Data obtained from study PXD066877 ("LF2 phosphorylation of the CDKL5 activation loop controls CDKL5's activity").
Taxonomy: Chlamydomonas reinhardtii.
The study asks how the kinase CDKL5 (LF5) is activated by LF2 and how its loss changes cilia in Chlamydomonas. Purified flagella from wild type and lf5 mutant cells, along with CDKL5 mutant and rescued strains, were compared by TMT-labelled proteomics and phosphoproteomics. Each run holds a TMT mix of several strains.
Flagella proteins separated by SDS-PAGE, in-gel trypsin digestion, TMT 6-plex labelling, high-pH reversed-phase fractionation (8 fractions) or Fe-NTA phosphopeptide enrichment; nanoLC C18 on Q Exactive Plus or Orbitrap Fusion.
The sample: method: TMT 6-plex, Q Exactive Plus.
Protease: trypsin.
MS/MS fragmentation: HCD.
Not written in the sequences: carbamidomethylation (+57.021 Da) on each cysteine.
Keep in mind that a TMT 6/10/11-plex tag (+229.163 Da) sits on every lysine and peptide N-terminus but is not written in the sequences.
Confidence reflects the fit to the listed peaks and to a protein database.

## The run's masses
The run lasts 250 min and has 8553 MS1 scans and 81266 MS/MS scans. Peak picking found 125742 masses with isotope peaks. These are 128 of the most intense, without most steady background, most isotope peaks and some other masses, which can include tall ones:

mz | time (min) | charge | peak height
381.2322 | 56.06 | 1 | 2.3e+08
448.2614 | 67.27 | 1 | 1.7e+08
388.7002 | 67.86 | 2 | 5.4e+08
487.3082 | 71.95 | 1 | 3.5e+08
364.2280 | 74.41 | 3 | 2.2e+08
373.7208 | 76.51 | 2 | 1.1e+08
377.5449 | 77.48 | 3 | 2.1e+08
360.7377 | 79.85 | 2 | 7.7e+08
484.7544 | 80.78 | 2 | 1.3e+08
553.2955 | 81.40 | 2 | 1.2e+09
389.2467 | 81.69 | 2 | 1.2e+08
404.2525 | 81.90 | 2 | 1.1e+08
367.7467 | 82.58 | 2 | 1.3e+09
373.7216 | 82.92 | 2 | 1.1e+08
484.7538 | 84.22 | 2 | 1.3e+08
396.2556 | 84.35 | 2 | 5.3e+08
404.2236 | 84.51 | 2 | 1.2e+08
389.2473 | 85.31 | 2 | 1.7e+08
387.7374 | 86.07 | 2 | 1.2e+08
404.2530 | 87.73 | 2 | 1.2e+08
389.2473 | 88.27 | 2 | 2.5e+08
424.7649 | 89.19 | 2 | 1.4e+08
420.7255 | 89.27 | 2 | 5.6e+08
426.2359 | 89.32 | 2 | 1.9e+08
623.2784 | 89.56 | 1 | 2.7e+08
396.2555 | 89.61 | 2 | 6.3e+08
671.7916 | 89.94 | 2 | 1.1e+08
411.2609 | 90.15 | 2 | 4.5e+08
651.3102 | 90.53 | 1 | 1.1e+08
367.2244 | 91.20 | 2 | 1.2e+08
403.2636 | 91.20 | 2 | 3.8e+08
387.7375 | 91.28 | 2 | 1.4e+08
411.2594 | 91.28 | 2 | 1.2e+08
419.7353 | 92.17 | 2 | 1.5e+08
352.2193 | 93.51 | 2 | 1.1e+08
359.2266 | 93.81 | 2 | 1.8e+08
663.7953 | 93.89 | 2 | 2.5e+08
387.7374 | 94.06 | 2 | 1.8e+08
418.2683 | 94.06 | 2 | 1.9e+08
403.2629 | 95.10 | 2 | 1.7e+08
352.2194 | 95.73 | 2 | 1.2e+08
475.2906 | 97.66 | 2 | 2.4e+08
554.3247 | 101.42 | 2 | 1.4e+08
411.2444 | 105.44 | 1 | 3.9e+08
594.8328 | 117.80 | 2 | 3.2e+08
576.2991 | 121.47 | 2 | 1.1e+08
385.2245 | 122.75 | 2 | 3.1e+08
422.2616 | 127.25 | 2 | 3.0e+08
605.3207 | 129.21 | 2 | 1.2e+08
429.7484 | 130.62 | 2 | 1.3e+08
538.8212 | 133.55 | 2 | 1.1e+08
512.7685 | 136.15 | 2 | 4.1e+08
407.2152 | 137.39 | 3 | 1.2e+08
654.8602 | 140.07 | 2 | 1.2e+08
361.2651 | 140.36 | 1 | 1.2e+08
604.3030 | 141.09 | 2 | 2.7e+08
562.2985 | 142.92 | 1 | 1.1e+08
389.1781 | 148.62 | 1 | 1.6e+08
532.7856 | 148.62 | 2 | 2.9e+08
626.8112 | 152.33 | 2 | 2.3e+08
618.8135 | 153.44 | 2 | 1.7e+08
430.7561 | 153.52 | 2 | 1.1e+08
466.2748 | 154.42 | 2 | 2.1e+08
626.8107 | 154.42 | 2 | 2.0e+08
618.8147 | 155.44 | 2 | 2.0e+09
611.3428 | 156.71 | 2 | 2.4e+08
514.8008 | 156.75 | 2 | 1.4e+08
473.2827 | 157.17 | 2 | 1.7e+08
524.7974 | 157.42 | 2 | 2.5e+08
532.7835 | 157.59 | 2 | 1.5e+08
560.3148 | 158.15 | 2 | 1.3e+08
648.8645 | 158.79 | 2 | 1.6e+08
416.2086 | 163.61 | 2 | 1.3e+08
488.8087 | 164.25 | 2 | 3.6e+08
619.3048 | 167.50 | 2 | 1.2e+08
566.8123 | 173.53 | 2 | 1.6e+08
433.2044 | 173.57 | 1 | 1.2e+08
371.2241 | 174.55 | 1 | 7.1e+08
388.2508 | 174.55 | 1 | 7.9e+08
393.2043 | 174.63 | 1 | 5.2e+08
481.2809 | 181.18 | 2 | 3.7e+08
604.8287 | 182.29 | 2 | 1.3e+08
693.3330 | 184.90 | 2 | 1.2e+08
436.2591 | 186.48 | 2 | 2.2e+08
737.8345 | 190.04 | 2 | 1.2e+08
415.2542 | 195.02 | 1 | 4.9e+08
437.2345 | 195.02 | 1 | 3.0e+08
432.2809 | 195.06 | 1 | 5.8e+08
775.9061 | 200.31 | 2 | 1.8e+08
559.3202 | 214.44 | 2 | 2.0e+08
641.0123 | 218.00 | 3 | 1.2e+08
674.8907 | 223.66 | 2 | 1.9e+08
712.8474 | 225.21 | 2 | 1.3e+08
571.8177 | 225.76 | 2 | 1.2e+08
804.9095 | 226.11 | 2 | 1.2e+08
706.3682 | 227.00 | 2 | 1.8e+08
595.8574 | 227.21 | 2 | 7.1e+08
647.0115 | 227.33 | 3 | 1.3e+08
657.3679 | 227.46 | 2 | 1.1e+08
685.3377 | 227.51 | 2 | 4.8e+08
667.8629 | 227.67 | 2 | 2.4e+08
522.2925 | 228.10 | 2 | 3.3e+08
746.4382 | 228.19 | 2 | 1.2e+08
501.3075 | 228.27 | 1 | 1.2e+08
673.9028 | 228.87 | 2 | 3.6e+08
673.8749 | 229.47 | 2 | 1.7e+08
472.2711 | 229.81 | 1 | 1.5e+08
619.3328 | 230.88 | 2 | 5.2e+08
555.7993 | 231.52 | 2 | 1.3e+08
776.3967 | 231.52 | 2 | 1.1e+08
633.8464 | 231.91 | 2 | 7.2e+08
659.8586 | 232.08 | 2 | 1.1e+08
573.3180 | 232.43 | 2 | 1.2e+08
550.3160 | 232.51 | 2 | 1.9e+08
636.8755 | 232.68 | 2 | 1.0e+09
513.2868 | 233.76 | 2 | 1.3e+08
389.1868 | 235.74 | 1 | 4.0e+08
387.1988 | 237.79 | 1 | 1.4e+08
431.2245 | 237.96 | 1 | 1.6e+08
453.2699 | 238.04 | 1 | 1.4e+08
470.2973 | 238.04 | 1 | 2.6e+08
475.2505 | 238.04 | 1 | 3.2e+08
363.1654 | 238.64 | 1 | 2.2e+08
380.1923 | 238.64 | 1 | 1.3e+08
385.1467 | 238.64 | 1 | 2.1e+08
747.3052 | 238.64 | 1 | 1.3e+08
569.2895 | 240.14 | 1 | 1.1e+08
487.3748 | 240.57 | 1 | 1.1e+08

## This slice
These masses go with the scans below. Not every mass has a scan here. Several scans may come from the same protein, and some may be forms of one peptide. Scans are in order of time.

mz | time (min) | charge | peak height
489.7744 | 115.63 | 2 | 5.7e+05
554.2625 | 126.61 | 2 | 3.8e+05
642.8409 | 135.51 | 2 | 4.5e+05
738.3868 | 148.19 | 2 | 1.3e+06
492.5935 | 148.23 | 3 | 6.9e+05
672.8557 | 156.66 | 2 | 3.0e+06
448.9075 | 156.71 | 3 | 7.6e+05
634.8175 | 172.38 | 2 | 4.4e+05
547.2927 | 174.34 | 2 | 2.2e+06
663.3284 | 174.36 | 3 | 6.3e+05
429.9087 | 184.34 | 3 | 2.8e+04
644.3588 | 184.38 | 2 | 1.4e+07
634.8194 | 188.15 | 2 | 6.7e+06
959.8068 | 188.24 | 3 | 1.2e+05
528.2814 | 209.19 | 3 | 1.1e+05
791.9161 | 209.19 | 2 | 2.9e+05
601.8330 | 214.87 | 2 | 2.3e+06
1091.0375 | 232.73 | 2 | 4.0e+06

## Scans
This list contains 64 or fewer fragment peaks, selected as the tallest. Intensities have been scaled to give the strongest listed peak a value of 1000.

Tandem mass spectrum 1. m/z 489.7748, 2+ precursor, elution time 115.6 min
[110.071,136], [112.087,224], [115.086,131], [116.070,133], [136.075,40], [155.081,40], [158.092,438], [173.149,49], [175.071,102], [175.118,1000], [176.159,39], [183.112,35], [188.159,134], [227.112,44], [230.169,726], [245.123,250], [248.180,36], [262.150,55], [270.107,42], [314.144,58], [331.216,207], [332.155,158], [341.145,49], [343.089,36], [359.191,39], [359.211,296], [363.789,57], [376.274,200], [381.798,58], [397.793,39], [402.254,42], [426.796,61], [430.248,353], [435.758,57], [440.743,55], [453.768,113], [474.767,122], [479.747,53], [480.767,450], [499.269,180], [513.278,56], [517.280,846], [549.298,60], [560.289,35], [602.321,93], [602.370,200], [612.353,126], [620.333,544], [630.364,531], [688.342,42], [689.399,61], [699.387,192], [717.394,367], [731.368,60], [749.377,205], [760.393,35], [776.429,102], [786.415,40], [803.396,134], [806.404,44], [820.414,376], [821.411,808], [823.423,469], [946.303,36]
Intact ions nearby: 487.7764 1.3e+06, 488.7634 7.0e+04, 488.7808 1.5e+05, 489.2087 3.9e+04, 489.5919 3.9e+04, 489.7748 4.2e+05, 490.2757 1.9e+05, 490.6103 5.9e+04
Sequence: EASLSSR - almost certain, 99%
Peak assignments:
175.118 y1+
262.150 y2+
549.298 y5+
620.333 y6+
359.211 b1+
430.248 b2+
517.280 b3+
630.364 b4+
717.394 b5+
158.092 y1-NH3+
245.123 y2-NH3+
332.155 y3-NH3+
602.321 y6-H2O+
499.269 b3-H2O+
612.353 b4-H2O+
699.387 b5-H2O+
786.415 b6-H2O+
331.216 a1+
402.254 a2+
602.370 a4+
689.399 a5+
480.767 parent-H2O++
175.071 int SS
359.191 int ASLS
112.087 immonium R-NH3
230.169 cleaved tag

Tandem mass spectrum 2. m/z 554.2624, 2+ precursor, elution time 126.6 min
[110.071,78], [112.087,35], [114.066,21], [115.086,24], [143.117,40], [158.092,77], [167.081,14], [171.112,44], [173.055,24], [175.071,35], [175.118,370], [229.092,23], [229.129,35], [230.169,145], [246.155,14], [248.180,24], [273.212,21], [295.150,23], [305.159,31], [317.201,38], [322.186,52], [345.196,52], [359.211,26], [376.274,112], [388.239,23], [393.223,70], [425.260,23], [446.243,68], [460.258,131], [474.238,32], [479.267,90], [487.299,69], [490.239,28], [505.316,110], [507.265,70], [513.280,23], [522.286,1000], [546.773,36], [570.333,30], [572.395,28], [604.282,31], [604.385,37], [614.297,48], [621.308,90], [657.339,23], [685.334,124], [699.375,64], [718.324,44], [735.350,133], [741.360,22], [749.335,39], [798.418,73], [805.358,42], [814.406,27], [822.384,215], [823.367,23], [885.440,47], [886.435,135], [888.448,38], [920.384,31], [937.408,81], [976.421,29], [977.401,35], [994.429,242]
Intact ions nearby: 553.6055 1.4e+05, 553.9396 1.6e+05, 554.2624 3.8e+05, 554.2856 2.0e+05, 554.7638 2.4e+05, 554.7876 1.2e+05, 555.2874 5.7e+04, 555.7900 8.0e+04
Sequence: no confident match

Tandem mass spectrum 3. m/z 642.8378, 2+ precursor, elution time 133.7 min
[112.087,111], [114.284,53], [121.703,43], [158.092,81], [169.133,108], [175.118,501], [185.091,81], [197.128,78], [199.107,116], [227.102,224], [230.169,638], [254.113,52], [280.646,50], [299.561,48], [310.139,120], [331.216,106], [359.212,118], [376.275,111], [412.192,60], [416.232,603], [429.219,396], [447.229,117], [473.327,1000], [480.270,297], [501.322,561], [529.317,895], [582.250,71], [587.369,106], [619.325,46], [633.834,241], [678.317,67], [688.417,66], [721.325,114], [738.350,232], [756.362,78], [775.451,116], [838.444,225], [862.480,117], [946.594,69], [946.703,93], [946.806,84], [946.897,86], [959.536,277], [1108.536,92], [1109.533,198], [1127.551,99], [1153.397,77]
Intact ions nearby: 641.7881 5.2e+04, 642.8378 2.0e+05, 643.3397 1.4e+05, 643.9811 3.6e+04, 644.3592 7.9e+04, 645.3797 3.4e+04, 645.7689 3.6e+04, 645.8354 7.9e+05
Sequence: unknown

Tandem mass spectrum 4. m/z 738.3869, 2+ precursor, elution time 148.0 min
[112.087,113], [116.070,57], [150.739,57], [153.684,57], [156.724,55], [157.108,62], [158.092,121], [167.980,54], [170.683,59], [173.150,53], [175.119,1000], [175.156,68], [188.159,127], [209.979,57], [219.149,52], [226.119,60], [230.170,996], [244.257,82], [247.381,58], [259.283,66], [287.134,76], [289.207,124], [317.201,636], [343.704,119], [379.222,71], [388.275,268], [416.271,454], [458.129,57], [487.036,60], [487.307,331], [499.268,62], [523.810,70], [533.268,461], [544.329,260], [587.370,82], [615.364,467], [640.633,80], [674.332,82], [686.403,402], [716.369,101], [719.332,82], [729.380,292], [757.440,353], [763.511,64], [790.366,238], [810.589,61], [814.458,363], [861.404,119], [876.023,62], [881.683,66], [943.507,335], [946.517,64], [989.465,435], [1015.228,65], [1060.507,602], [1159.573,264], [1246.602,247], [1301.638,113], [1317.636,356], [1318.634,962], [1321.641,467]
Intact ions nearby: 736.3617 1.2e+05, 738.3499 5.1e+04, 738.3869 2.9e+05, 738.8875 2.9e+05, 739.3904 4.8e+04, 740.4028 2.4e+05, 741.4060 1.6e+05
Sequence: SVAGAAAGETGAER - almost certain, 99%
Peak assignments:
175.119 y1+
533.268 y5+
719.332 y7+
790.366 y8+
861.404 y9+
989.465 y11+
1060.507 y12+
1159.573 y13+
317.201 b1+
416.271 b2+
487.307 b3+
544.329 b4+
615.364 b5+
686.403 b6+
757.440 b7+
814.458 b8+
943.507 b9+
1301.638 b13+
157.108 y1-H2O+
158.092 y1-NH3+
287.134 y2-NH3+
289.207 a1+
388.275 a2+
587.370 a5+
729.380 parent-H2O++
112.087 immonium R-NH3
230.170 cleaved tag

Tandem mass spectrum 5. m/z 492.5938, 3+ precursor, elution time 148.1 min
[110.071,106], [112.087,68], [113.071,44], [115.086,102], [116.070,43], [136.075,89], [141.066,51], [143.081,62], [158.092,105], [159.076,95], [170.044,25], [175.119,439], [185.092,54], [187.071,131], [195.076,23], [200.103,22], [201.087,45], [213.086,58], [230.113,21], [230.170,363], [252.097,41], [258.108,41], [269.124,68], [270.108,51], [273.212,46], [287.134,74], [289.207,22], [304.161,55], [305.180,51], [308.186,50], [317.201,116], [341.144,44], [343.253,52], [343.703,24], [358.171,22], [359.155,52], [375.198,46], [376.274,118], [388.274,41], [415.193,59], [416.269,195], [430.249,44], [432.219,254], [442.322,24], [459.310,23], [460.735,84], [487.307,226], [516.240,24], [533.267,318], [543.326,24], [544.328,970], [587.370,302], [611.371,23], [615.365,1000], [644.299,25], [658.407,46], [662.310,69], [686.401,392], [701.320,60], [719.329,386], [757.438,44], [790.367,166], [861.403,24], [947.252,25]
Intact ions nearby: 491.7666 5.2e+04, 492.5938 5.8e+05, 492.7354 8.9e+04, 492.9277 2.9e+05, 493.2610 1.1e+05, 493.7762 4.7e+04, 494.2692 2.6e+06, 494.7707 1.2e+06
The same neutral mass as scan 4, at another charge and at about the same time. Recurring here: that scan's b5+, b6+, b7+, y1+, y5+, y7+, y8+ and y9+.
Sequence: SVAGAAAGETGAER - almost certain, 99%
Peak assignments:
175.119 y1+
304.161 y2+
375.198 y3+
432.219 y4+
533.267 y5+
662.310 y6+
719.329 y7+
790.367 y8+
861.403 y9+
317.201 b1+
416.269 b2+
487.307 b3+
544.328 b4+
615.365 b5+
686.401 b6+
757.438 b7+
158.092 y1-NH3+
287.134 y2-NH3+
358.171 y3-NH3+
415.193 y4-NH3+
516.240 y5-NH3+
644.299 y6-H2O+
701.320 y7-H2O+
289.207 a1+
388.274 a2+
459.310 a3+
587.370 a5+
658.407 a6+
115.086 int AA-CO
141.066 int TG-H2O
143.081 int AA
159.076 int TG
187.071 int GE
200.103 int AGA
201.087 int AE
230.113 int TGA
258.108 int AGE
359.155 int AGET
112.087 immonium R-NH3
230.170 cleaved tag

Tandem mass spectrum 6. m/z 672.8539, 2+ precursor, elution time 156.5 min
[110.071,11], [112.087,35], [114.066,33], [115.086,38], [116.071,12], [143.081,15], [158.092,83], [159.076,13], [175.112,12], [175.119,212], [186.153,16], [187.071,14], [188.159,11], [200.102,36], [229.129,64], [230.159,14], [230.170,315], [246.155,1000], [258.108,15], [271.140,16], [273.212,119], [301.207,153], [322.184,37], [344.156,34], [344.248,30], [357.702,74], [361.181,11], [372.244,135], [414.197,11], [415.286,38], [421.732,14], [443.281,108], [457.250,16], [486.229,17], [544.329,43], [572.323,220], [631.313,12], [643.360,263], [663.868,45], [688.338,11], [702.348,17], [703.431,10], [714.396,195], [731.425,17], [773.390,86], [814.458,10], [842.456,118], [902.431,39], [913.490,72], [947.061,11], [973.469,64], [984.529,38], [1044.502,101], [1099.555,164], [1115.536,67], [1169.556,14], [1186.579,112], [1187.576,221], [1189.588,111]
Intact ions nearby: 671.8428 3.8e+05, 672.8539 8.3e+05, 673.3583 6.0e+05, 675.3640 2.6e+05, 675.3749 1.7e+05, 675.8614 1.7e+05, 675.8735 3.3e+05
Sequence: AAAEAAQAADAR - almost certain, 99%
Peak assignments:
175.119 y1+
246.155 y2+
361.181 y3+
631.313 y6+
702.348 y7+
773.390 y8+
902.431 y9+
973.469 y10+
1044.502 y11+
301.207 b1+
372.244 b2+
443.281 b3+
572.323 b4+
643.360 b5+
714.396 b6+
842.456 b7+
913.490 b8+
984.529 b9+
1099.555 b10+
158.092 y1-NH3+
229.129 y2-NH3+
344.156 y3-NH3+
486.229 y5-NH3+
273.212 a1+
344.248 a2+
415.286 a3+
544.329 a4+
814.458 a7+
115.086 int AA-CO
143.081 int AA
159.076 int AD-CO
187.071 int AD
200.102 int AQ
258.108 int AAD
271.140 int AAQ
112.087 immonium R-NH3
230.170 cleaved tag

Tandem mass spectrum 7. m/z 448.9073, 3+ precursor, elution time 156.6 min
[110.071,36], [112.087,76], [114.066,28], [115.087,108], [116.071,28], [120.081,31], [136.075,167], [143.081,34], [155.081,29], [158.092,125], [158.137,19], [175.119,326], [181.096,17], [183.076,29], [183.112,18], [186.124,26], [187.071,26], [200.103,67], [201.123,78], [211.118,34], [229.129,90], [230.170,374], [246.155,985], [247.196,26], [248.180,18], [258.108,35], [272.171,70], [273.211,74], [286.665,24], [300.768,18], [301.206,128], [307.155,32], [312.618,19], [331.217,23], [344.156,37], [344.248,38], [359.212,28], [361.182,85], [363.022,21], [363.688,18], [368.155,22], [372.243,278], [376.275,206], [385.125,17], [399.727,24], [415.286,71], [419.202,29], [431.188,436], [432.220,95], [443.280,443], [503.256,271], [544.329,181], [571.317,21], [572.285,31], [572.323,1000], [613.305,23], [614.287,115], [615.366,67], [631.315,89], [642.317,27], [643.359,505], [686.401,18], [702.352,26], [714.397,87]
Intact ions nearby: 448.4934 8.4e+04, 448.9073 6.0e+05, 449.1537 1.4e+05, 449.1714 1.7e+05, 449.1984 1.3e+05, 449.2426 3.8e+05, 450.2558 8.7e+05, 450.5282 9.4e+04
The same neutral mass as scan 6, at another charge and at about the same time. The peaks in common include scan 6's b4+, b5+, b6+, y1+, y2+, y3+, y6+ and y7+.
Sequence: AAAEAAQAADAR - almost certain, 99%
Peak assignments:
175.119 y1+
246.155 y2+
361.182 y3+
181.096 y3++
432.220 y4+
503.256 y5+
631.315 y6+
702.352 y7+
301.206 b1+
372.243 b2+
443.280 b3+
572.323 b4+
643.359 b5+
714.397 b6+
158.092 y1-NH3+
229.129 y2-NH3+
344.156 y3-NH3+
613.305 y6-H2O+
614.287 y6-NH3+
307.155 y6-H2O++
273.211 a1+
344.248 a2+
415.286 a3+
544.329 a4+
615.366 a5+
686.401 a6+
115.087 int AA-CO
143.081 int AA
187.071 int AD
200.103 int AQ
258.108 int AAD
112.087 immonium R-NH3
230.170 cleaved tag

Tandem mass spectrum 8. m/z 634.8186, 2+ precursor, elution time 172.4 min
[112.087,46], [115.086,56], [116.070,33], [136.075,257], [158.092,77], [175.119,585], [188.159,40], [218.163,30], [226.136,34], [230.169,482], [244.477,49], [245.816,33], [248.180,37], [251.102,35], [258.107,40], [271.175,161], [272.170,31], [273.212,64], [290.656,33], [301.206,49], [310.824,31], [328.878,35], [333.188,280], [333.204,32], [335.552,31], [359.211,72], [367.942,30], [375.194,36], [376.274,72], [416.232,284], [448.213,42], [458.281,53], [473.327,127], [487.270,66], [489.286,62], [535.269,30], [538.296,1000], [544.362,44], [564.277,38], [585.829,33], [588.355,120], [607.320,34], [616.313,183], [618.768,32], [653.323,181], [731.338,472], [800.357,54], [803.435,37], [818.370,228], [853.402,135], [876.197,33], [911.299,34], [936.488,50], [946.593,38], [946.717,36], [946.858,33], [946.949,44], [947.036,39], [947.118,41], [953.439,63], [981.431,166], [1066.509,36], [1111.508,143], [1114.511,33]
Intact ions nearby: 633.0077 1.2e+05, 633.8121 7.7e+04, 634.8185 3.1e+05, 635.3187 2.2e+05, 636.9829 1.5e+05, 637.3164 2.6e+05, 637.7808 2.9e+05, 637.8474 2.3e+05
Sequence: ADAEDSYLR - almost certain, 99%
Peak assignments:
175.119 y1+
538.296 y4+
653.323 y5+
853.402 y7+
301.206 b1+
416.232 b2+
487.270 b3+
616.313 b4+
731.338 b5+
818.370 b6+
981.431 b7+
158.092 y1-NH3+
271.175 y2-NH3+
800.357 b6-H2O+
273.212 a1+
953.439 a7+
251.102 int SY
112.087 immonium R-NH3
136.075 immonium Y
230.169 cleaved tag

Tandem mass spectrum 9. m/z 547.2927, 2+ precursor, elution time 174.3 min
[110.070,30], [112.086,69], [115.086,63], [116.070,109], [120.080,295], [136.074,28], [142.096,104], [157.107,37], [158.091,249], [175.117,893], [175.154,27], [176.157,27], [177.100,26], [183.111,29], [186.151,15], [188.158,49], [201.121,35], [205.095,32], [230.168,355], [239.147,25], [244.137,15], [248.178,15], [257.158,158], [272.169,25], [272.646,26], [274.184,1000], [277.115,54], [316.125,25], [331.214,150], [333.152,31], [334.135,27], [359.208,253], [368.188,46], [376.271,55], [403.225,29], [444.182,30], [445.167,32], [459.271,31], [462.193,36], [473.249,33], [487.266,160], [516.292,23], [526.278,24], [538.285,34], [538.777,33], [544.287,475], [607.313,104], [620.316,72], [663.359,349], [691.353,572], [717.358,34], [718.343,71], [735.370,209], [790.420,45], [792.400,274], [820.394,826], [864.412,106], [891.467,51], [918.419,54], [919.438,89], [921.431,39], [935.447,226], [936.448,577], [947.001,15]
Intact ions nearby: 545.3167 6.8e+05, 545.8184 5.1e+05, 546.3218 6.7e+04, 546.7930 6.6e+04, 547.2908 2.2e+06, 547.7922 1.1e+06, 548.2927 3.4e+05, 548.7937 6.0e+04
Sequence: EQGFEVR - highly likely, 90%
Peak assignments:
175.117 y1+
274.184 y2+
403.225 y3+
607.313 y5+
735.370 y6+
368.188 y6++
359.208 b1+
487.266 b2+
544.287 b3+
691.353 b4+
820.394 b5+
157.107 y1-H2O+
158.091 y1-NH3+
257.158 y2-NH3+
717.358 y6-H2O+
718.343 y6-NH3+
526.278 b3-H2O+
331.214 a1+
459.271 a2+
516.292 a3+
663.359 a4+
792.400 a5+
538.285 parent-H2O++
538.777 parent-NH3++
177.100 int GF-CO
205.095 int GF
277.115 int FE
316.125 int GFE-H2O
333.152 int QGF
334.135 int GFE
462.193 int QGFE
112.086 immonium R-NH3
120.080 immonium F
230.168 cleaved tag

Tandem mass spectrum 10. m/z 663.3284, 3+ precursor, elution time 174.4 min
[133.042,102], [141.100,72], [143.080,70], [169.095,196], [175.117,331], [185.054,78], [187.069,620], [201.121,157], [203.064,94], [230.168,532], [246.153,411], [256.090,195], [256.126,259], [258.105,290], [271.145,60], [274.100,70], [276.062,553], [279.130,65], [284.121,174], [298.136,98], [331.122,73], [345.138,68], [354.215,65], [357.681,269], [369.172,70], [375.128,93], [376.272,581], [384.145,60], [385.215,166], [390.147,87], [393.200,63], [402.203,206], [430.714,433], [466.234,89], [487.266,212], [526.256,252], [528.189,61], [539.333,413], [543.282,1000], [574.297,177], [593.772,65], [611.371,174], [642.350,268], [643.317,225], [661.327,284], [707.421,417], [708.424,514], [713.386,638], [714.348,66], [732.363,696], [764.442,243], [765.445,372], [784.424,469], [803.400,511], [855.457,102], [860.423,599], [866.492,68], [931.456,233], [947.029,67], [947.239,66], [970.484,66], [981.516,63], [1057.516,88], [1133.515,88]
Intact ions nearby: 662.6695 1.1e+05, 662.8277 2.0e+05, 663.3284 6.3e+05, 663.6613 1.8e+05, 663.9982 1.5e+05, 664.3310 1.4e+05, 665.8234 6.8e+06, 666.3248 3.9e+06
Sequence: QESSAAGASDAAAVPAEAR - highly likely, 90%
Peak assignments:
175.117 y1+
246.153 y2+
543.282 y5+
642.350 y6+
713.386 y7+
784.424 y8+
855.457 y9+
970.484 y10+
1057.516 y11+
487.266 b2+
574.297 b3+
661.327 b4+
732.363 b5+
803.400 b6+
860.423 b7+
931.456 b8+
1133.515 b10+
526.256 y5-NH3+
643.317 b4-H2O+
714.348 b5-H2O+
141.100 int PA-CO
143.080 int AA
169.095 int PA
185.054 int SD-H2O
187.069 int DA
203.064 int SD
256.090 int ASD-H2O
258.105 int DAA
274.100 int ASD
298.136 int PAE
331.122 int GASD
345.138 int ASDA
369.172 int PAEA
230.168 cleaved tag

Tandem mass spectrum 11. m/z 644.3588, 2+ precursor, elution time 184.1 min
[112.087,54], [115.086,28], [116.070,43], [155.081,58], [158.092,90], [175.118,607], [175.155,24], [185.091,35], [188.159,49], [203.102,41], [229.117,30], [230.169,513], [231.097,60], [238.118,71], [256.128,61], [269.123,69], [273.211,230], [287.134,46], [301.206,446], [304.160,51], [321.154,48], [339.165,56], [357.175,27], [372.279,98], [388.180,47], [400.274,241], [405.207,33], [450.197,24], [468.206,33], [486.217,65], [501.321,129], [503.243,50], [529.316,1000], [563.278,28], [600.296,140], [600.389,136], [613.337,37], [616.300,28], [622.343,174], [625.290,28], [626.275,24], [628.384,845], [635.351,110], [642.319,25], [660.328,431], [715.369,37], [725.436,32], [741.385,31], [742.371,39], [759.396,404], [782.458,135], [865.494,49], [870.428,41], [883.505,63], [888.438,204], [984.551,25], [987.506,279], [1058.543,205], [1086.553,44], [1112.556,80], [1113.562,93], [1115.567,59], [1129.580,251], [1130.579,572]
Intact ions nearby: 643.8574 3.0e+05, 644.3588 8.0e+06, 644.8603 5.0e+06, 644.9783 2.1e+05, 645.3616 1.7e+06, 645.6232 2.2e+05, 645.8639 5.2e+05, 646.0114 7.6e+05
Sequence: AVEVPGTTER - almost certain, 99%
Peak assignments:
175.118 y1+
304.160 y2+
405.207 y3+
563.278 y5+
660.328 y6+
759.396 y7+
888.438 y8+
987.506 y9+
301.206 b1+
400.274 b2+
529.316 b3+
628.384 b4+
725.436 b5+
782.458 b6+
883.505 b7+
984.551 b8+
158.092 y1-NH3+
287.134 y2-NH3+
388.180 y3-NH3+
642.319 y6-H2O+
741.385 y7-H2O+
742.371 y7-NH3+
870.428 y8-H2O+
865.494 b7-H2O+
273.211 a1+
372.279 a2+
501.321 a3+
600.389 a4+
635.351 parent-H2O++
155.081 int PG
185.091 int TT-H2O
203.102 int TT
229.117 int VE
231.097 int TE
238.118 int PGT-H2O
256.128 int PGT
357.175 int PGTT
486.217 int PGTTE
112.087 immonium R-NH3
230.169 cleaved tag

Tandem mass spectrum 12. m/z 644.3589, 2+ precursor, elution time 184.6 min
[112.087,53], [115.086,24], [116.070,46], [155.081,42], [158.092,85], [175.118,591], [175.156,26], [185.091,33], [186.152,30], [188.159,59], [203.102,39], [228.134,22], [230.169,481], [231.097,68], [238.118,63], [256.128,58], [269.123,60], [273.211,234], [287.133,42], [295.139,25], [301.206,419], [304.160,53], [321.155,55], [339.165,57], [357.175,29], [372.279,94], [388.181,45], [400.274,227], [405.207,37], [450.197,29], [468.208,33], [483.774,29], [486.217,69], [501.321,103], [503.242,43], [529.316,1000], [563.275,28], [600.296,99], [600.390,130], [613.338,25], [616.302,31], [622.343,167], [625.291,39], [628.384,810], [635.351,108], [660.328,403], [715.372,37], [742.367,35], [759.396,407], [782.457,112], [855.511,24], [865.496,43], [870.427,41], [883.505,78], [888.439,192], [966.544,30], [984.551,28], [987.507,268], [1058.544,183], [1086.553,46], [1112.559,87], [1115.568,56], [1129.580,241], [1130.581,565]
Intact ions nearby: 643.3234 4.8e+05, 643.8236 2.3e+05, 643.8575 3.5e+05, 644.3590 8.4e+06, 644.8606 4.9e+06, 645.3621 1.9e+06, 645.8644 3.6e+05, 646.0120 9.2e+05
The same precursor as scan 11. Shared peaks include that scan's y1+, y2+, y3+, y5+, y6+, y7+, y8+ and y9+.
Sequence: AVEVPGTTER - almost certain, 99%
Peak assignments:
175.118 y1+
304.160 y2+
405.207 y3+
563.275 y5+
660.328 y6+
759.396 y7+
888.439 y8+
987.507 y9+
301.206 b1+
400.274 b2+
529.316 b3+
628.384 b4+
782.457 b6+
883.505 b7+
984.551 b8+
158.092 y1-NH3+
287.133 y2-NH3+
388.181 y3-NH3+
742.367 y7-NH3+
870.427 y8-H2O+
865.496 b7-H2O+
966.544 b8-H2O+
273.211 a1+
372.279 a2+
501.321 a3+
600.390 a4+
855.511 a7+
635.351 parent-H2O++
155.081 int PG
185.091 int TT-H2O
203.102 int TT
231.097 int TE
238.118 int PGT-H2O
256.128 int PGT
357.175 int PGTT
486.217 int PGTTE
112.087 immonium R-NH3
230.169 cleaved tag

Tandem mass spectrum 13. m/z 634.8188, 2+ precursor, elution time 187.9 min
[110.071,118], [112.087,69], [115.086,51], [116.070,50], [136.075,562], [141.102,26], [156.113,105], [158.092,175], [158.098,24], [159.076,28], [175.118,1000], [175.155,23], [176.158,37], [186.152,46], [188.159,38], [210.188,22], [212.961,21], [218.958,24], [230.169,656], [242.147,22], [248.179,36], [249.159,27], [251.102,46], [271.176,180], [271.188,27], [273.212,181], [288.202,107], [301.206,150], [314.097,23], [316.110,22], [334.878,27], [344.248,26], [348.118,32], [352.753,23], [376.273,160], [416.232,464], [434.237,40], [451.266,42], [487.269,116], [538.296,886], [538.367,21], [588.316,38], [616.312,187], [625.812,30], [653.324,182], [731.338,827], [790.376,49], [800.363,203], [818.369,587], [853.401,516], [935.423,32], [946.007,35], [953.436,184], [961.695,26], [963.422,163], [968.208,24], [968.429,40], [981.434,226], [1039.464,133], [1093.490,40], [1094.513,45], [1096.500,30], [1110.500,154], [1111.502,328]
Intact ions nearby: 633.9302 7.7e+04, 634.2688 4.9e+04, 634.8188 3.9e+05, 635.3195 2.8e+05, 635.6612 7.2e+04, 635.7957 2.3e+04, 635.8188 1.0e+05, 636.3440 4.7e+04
Same precursor as scan 8, but 16 min later. The peaks in common include that scan's b4+, b5+, b6+, b7+, y1+, y4+, y5+ and y7+.
Sequence: ADAEDSYLR - almost certain, 99%
Peak assignments:
175.118 y1+
288.202 y2+
451.266 y3+
538.296 y4+
653.324 y5+
853.401 y7+
968.429 y8+
301.206 b1+
416.232 b2+
487.269 b3+
616.312 b4+
731.338 b5+
818.369 b6+
981.434 b7+
1094.513 b8+
158.092 y1-NH3+
271.176 y2-NH3+
434.237 y3-NH3+
800.363 b6-H2O+
963.422 b7-H2O+
273.212 a1+
588.316 a4+
790.376 a6+
953.436 a7+
625.812 parent-H2O++
251.102 int SY
316.110 int DAE
112.087 immonium R-NH3
136.075 immonium Y
230.169 cleaved tag

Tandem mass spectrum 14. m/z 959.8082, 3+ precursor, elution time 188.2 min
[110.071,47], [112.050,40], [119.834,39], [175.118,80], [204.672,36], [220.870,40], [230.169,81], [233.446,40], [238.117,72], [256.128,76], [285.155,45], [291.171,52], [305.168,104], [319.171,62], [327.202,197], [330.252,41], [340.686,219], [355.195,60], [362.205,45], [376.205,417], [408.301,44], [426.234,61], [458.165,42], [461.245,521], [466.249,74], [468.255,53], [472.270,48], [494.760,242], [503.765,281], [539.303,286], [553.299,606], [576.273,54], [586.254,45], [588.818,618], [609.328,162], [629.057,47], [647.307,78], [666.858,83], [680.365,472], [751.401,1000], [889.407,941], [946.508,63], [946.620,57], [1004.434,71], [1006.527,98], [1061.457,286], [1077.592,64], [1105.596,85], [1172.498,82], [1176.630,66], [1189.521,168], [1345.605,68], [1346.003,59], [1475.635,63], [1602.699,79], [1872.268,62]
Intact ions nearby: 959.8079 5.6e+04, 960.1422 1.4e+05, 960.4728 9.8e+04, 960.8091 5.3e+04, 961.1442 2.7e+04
Sequence: QGGHAAPTGVAVGAEGVQGN[+0.9840]GGGAADAASGR - almost certain, 99%
Peak assignments:
175.118 y1+
319.171 y3+
461.245 y5+
576.273 y6+
647.307 y7+
889.407 y11+
1004.434 y12+
1061.457 y13+
1189.521 y14+
1345.605 y16+
1602.699 y19+
472.270 b3+
609.328 b4+
305.168 b4++
680.365 b5+
340.686 b5++
751.401 b6+
376.205 b6++
1006.527 b9+
503.765 b9++
1105.596 b10+
553.299 b10++
1176.630 b11+
588.818 b11++
666.858 b13++
1172.498 y14-NH3+
586.254 y14-H2O++
466.249 b8-H2O++
494.760 b9-H2O++
1077.592 a10+
238.117 int PTG-H2O
256.128 int PTG
285.155 int GVQ
327.202 int GVAV
355.195 int PTGV
426.234 int PTGVA
110.071 immonium H
230.169 cleaved tag

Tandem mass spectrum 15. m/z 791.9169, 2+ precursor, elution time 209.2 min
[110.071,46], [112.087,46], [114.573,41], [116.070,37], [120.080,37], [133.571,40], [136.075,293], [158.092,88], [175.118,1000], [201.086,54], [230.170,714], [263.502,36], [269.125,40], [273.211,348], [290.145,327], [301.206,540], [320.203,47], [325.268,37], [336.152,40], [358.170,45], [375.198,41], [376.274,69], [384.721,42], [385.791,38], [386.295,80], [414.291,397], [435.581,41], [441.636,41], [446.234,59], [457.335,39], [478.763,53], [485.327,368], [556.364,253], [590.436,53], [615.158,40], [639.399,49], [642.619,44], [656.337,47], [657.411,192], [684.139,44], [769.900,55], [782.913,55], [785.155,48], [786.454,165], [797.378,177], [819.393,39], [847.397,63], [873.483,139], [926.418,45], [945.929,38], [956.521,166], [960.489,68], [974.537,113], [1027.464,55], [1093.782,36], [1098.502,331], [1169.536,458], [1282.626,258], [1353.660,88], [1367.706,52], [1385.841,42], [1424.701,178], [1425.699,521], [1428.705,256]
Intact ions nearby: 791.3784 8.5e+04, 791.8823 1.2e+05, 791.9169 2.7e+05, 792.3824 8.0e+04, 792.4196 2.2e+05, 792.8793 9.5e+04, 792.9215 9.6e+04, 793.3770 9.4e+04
Sequence: ALAATESTYAAER - almost certain, 99%
Peak assignments:
175.118 y1+
375.198 y3+
446.234 y4+
797.378 y7+
926.418 y8+
1027.464 y9+
1098.502 y10+
1169.536 y11+
1282.626 y12+
301.206 b1+
414.291 b2+
485.327 b3+
556.364 b4+
657.411 b5+
786.454 b6+
873.483 b7+
974.537 b8+
158.092 y1-NH3+
358.170 y3-NH3+
639.399 b5-H2O+
956.521 b8-H2O+
273.211 a1+
386.295 a2+
457.335 a3+
782.913 parent-H2O++
201.086 int AE
336.152 int TYA
112.087 immonium R-NH3
136.075 immonium Y
230.170 cleaved tag

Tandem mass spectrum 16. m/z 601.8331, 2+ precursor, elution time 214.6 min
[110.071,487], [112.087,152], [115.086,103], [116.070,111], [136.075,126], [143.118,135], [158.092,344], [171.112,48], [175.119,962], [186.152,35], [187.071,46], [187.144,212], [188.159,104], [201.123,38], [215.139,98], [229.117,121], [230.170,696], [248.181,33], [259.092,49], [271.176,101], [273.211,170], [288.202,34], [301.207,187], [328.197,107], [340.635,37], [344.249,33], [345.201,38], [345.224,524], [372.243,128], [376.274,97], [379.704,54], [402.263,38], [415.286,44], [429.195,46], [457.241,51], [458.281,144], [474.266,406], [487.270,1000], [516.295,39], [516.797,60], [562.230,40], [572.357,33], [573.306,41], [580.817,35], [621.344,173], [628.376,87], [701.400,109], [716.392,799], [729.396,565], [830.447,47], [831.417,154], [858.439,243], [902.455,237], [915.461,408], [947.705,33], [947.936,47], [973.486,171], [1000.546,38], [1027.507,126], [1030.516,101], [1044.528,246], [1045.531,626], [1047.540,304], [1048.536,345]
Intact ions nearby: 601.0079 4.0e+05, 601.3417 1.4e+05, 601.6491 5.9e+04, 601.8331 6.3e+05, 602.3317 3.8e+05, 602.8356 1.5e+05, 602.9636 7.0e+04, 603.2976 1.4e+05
Sequence: AADLEEGLR - almost certain, 99%
Peak assignments:
175.119 y1+
288.202 y2+
345.224 y3+
474.266 y4+
716.392 y6+
831.417 y7+
902.455 y8+
301.207 b1+
372.243 b2+
487.270 b3+
729.396 b5+
858.439 b6+
915.461 b7+
158.092 y1-NH3+
271.176 y2-NH3+
328.197 y3-NH3+
457.241 y4-NH3+
273.211 a1+
344.249 a2+
701.400 a5+
830.447 a6+
143.118 int GL-CO
171.112 int GL
187.071 int AD
201.123 int DL-CO
229.117 int DL
259.092 int EE
429.195 int ADLE
112.087 immonium R-NH3
230.170 cleaved tag

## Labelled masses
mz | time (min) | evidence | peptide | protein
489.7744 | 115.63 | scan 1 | EASLSSR | Peptidase S9 prolyl oligopeptidase catalytic domain-containing protein (A0A2K3CVC6)
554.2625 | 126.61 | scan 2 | unknown | -
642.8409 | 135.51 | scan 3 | unknown | -
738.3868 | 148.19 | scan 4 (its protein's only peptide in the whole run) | SVAGAAAGETGAER | Uncharacterized protein (A0A2K3DHB6) (rests on one peptide)
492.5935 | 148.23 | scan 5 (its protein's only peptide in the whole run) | SVAGAAAGETGAER | Uncharacterized protein (A0A2K3DHB6) (rests on one peptide)
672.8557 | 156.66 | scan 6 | AAAEAAQAADAR | Peptidase S9 prolyl oligopeptidase catalytic domain-containing protein (A0A2K3CVC6)
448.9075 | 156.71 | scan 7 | AAAEAAQAADAR | Peptidase S9 prolyl oligopeptidase catalytic domain-containing protein (A0A2K3CVC6)
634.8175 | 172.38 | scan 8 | ADAEDSYLR | Uncharacterized protein (A0A2K3CUY1)
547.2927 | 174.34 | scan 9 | EQGFEVR | Uncharacterized protein (A0A2K3CUY1)
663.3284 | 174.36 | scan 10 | QESSAAGASDAAAVPAEAR | Uncharacterized protein (A0A2K3CUY1)
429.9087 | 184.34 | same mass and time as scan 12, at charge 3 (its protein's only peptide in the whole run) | AVEVPGTTER | CFAP126 (rests on one peptide)
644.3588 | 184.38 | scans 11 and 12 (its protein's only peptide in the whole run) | AVEVPGTTER | CFAP126 (rests on one peptide)
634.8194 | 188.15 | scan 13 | ADAEDSYLR | Uncharacterized protein (A0A2K3CUY1)
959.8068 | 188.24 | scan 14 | QGGHAAPTGVAVGAEGVQGN[+0.9840]GGGAADAASGR | Peptidase S9 prolyl oligopeptidase catalytic domain-containing protein (A0A2K3CVC6)
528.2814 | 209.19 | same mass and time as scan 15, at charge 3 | ALAATESTYAAER | Peptidase S9 prolyl oligopeptidase catalytic domain-containing protein (A0A2K3CVC6)
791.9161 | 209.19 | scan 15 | ALAATESTYAAER | Peptidase S9 prolyl oligopeptidase catalytic domain-containing protein (A0A2K3CVC6)
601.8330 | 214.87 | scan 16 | AADLEEGLR | Peptidase S9 prolyl oligopeptidase catalytic domain-containing protein (A0A2K3CVC6)
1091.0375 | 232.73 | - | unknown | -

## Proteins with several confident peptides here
- Scans 1, 6, 7, 14, 15 and 16: 5 peptides of Peptidase S9 prolyl oligopeptidase catalytic domain-containing protein (CHLRE_16g676500v5, A0A2K3CVC6). These scans cover residues 578-608, 686-707, 867-873 and 914-925 of its 1131 residues.
- Scans 8, 9, 10 and 13: 3 peptides of Uncharacterized protein (CHLRE_16g682850v5, A0A2K3CUY1). These scans cover residues 156-164, 190-196 and 714-732 of its 864 residues.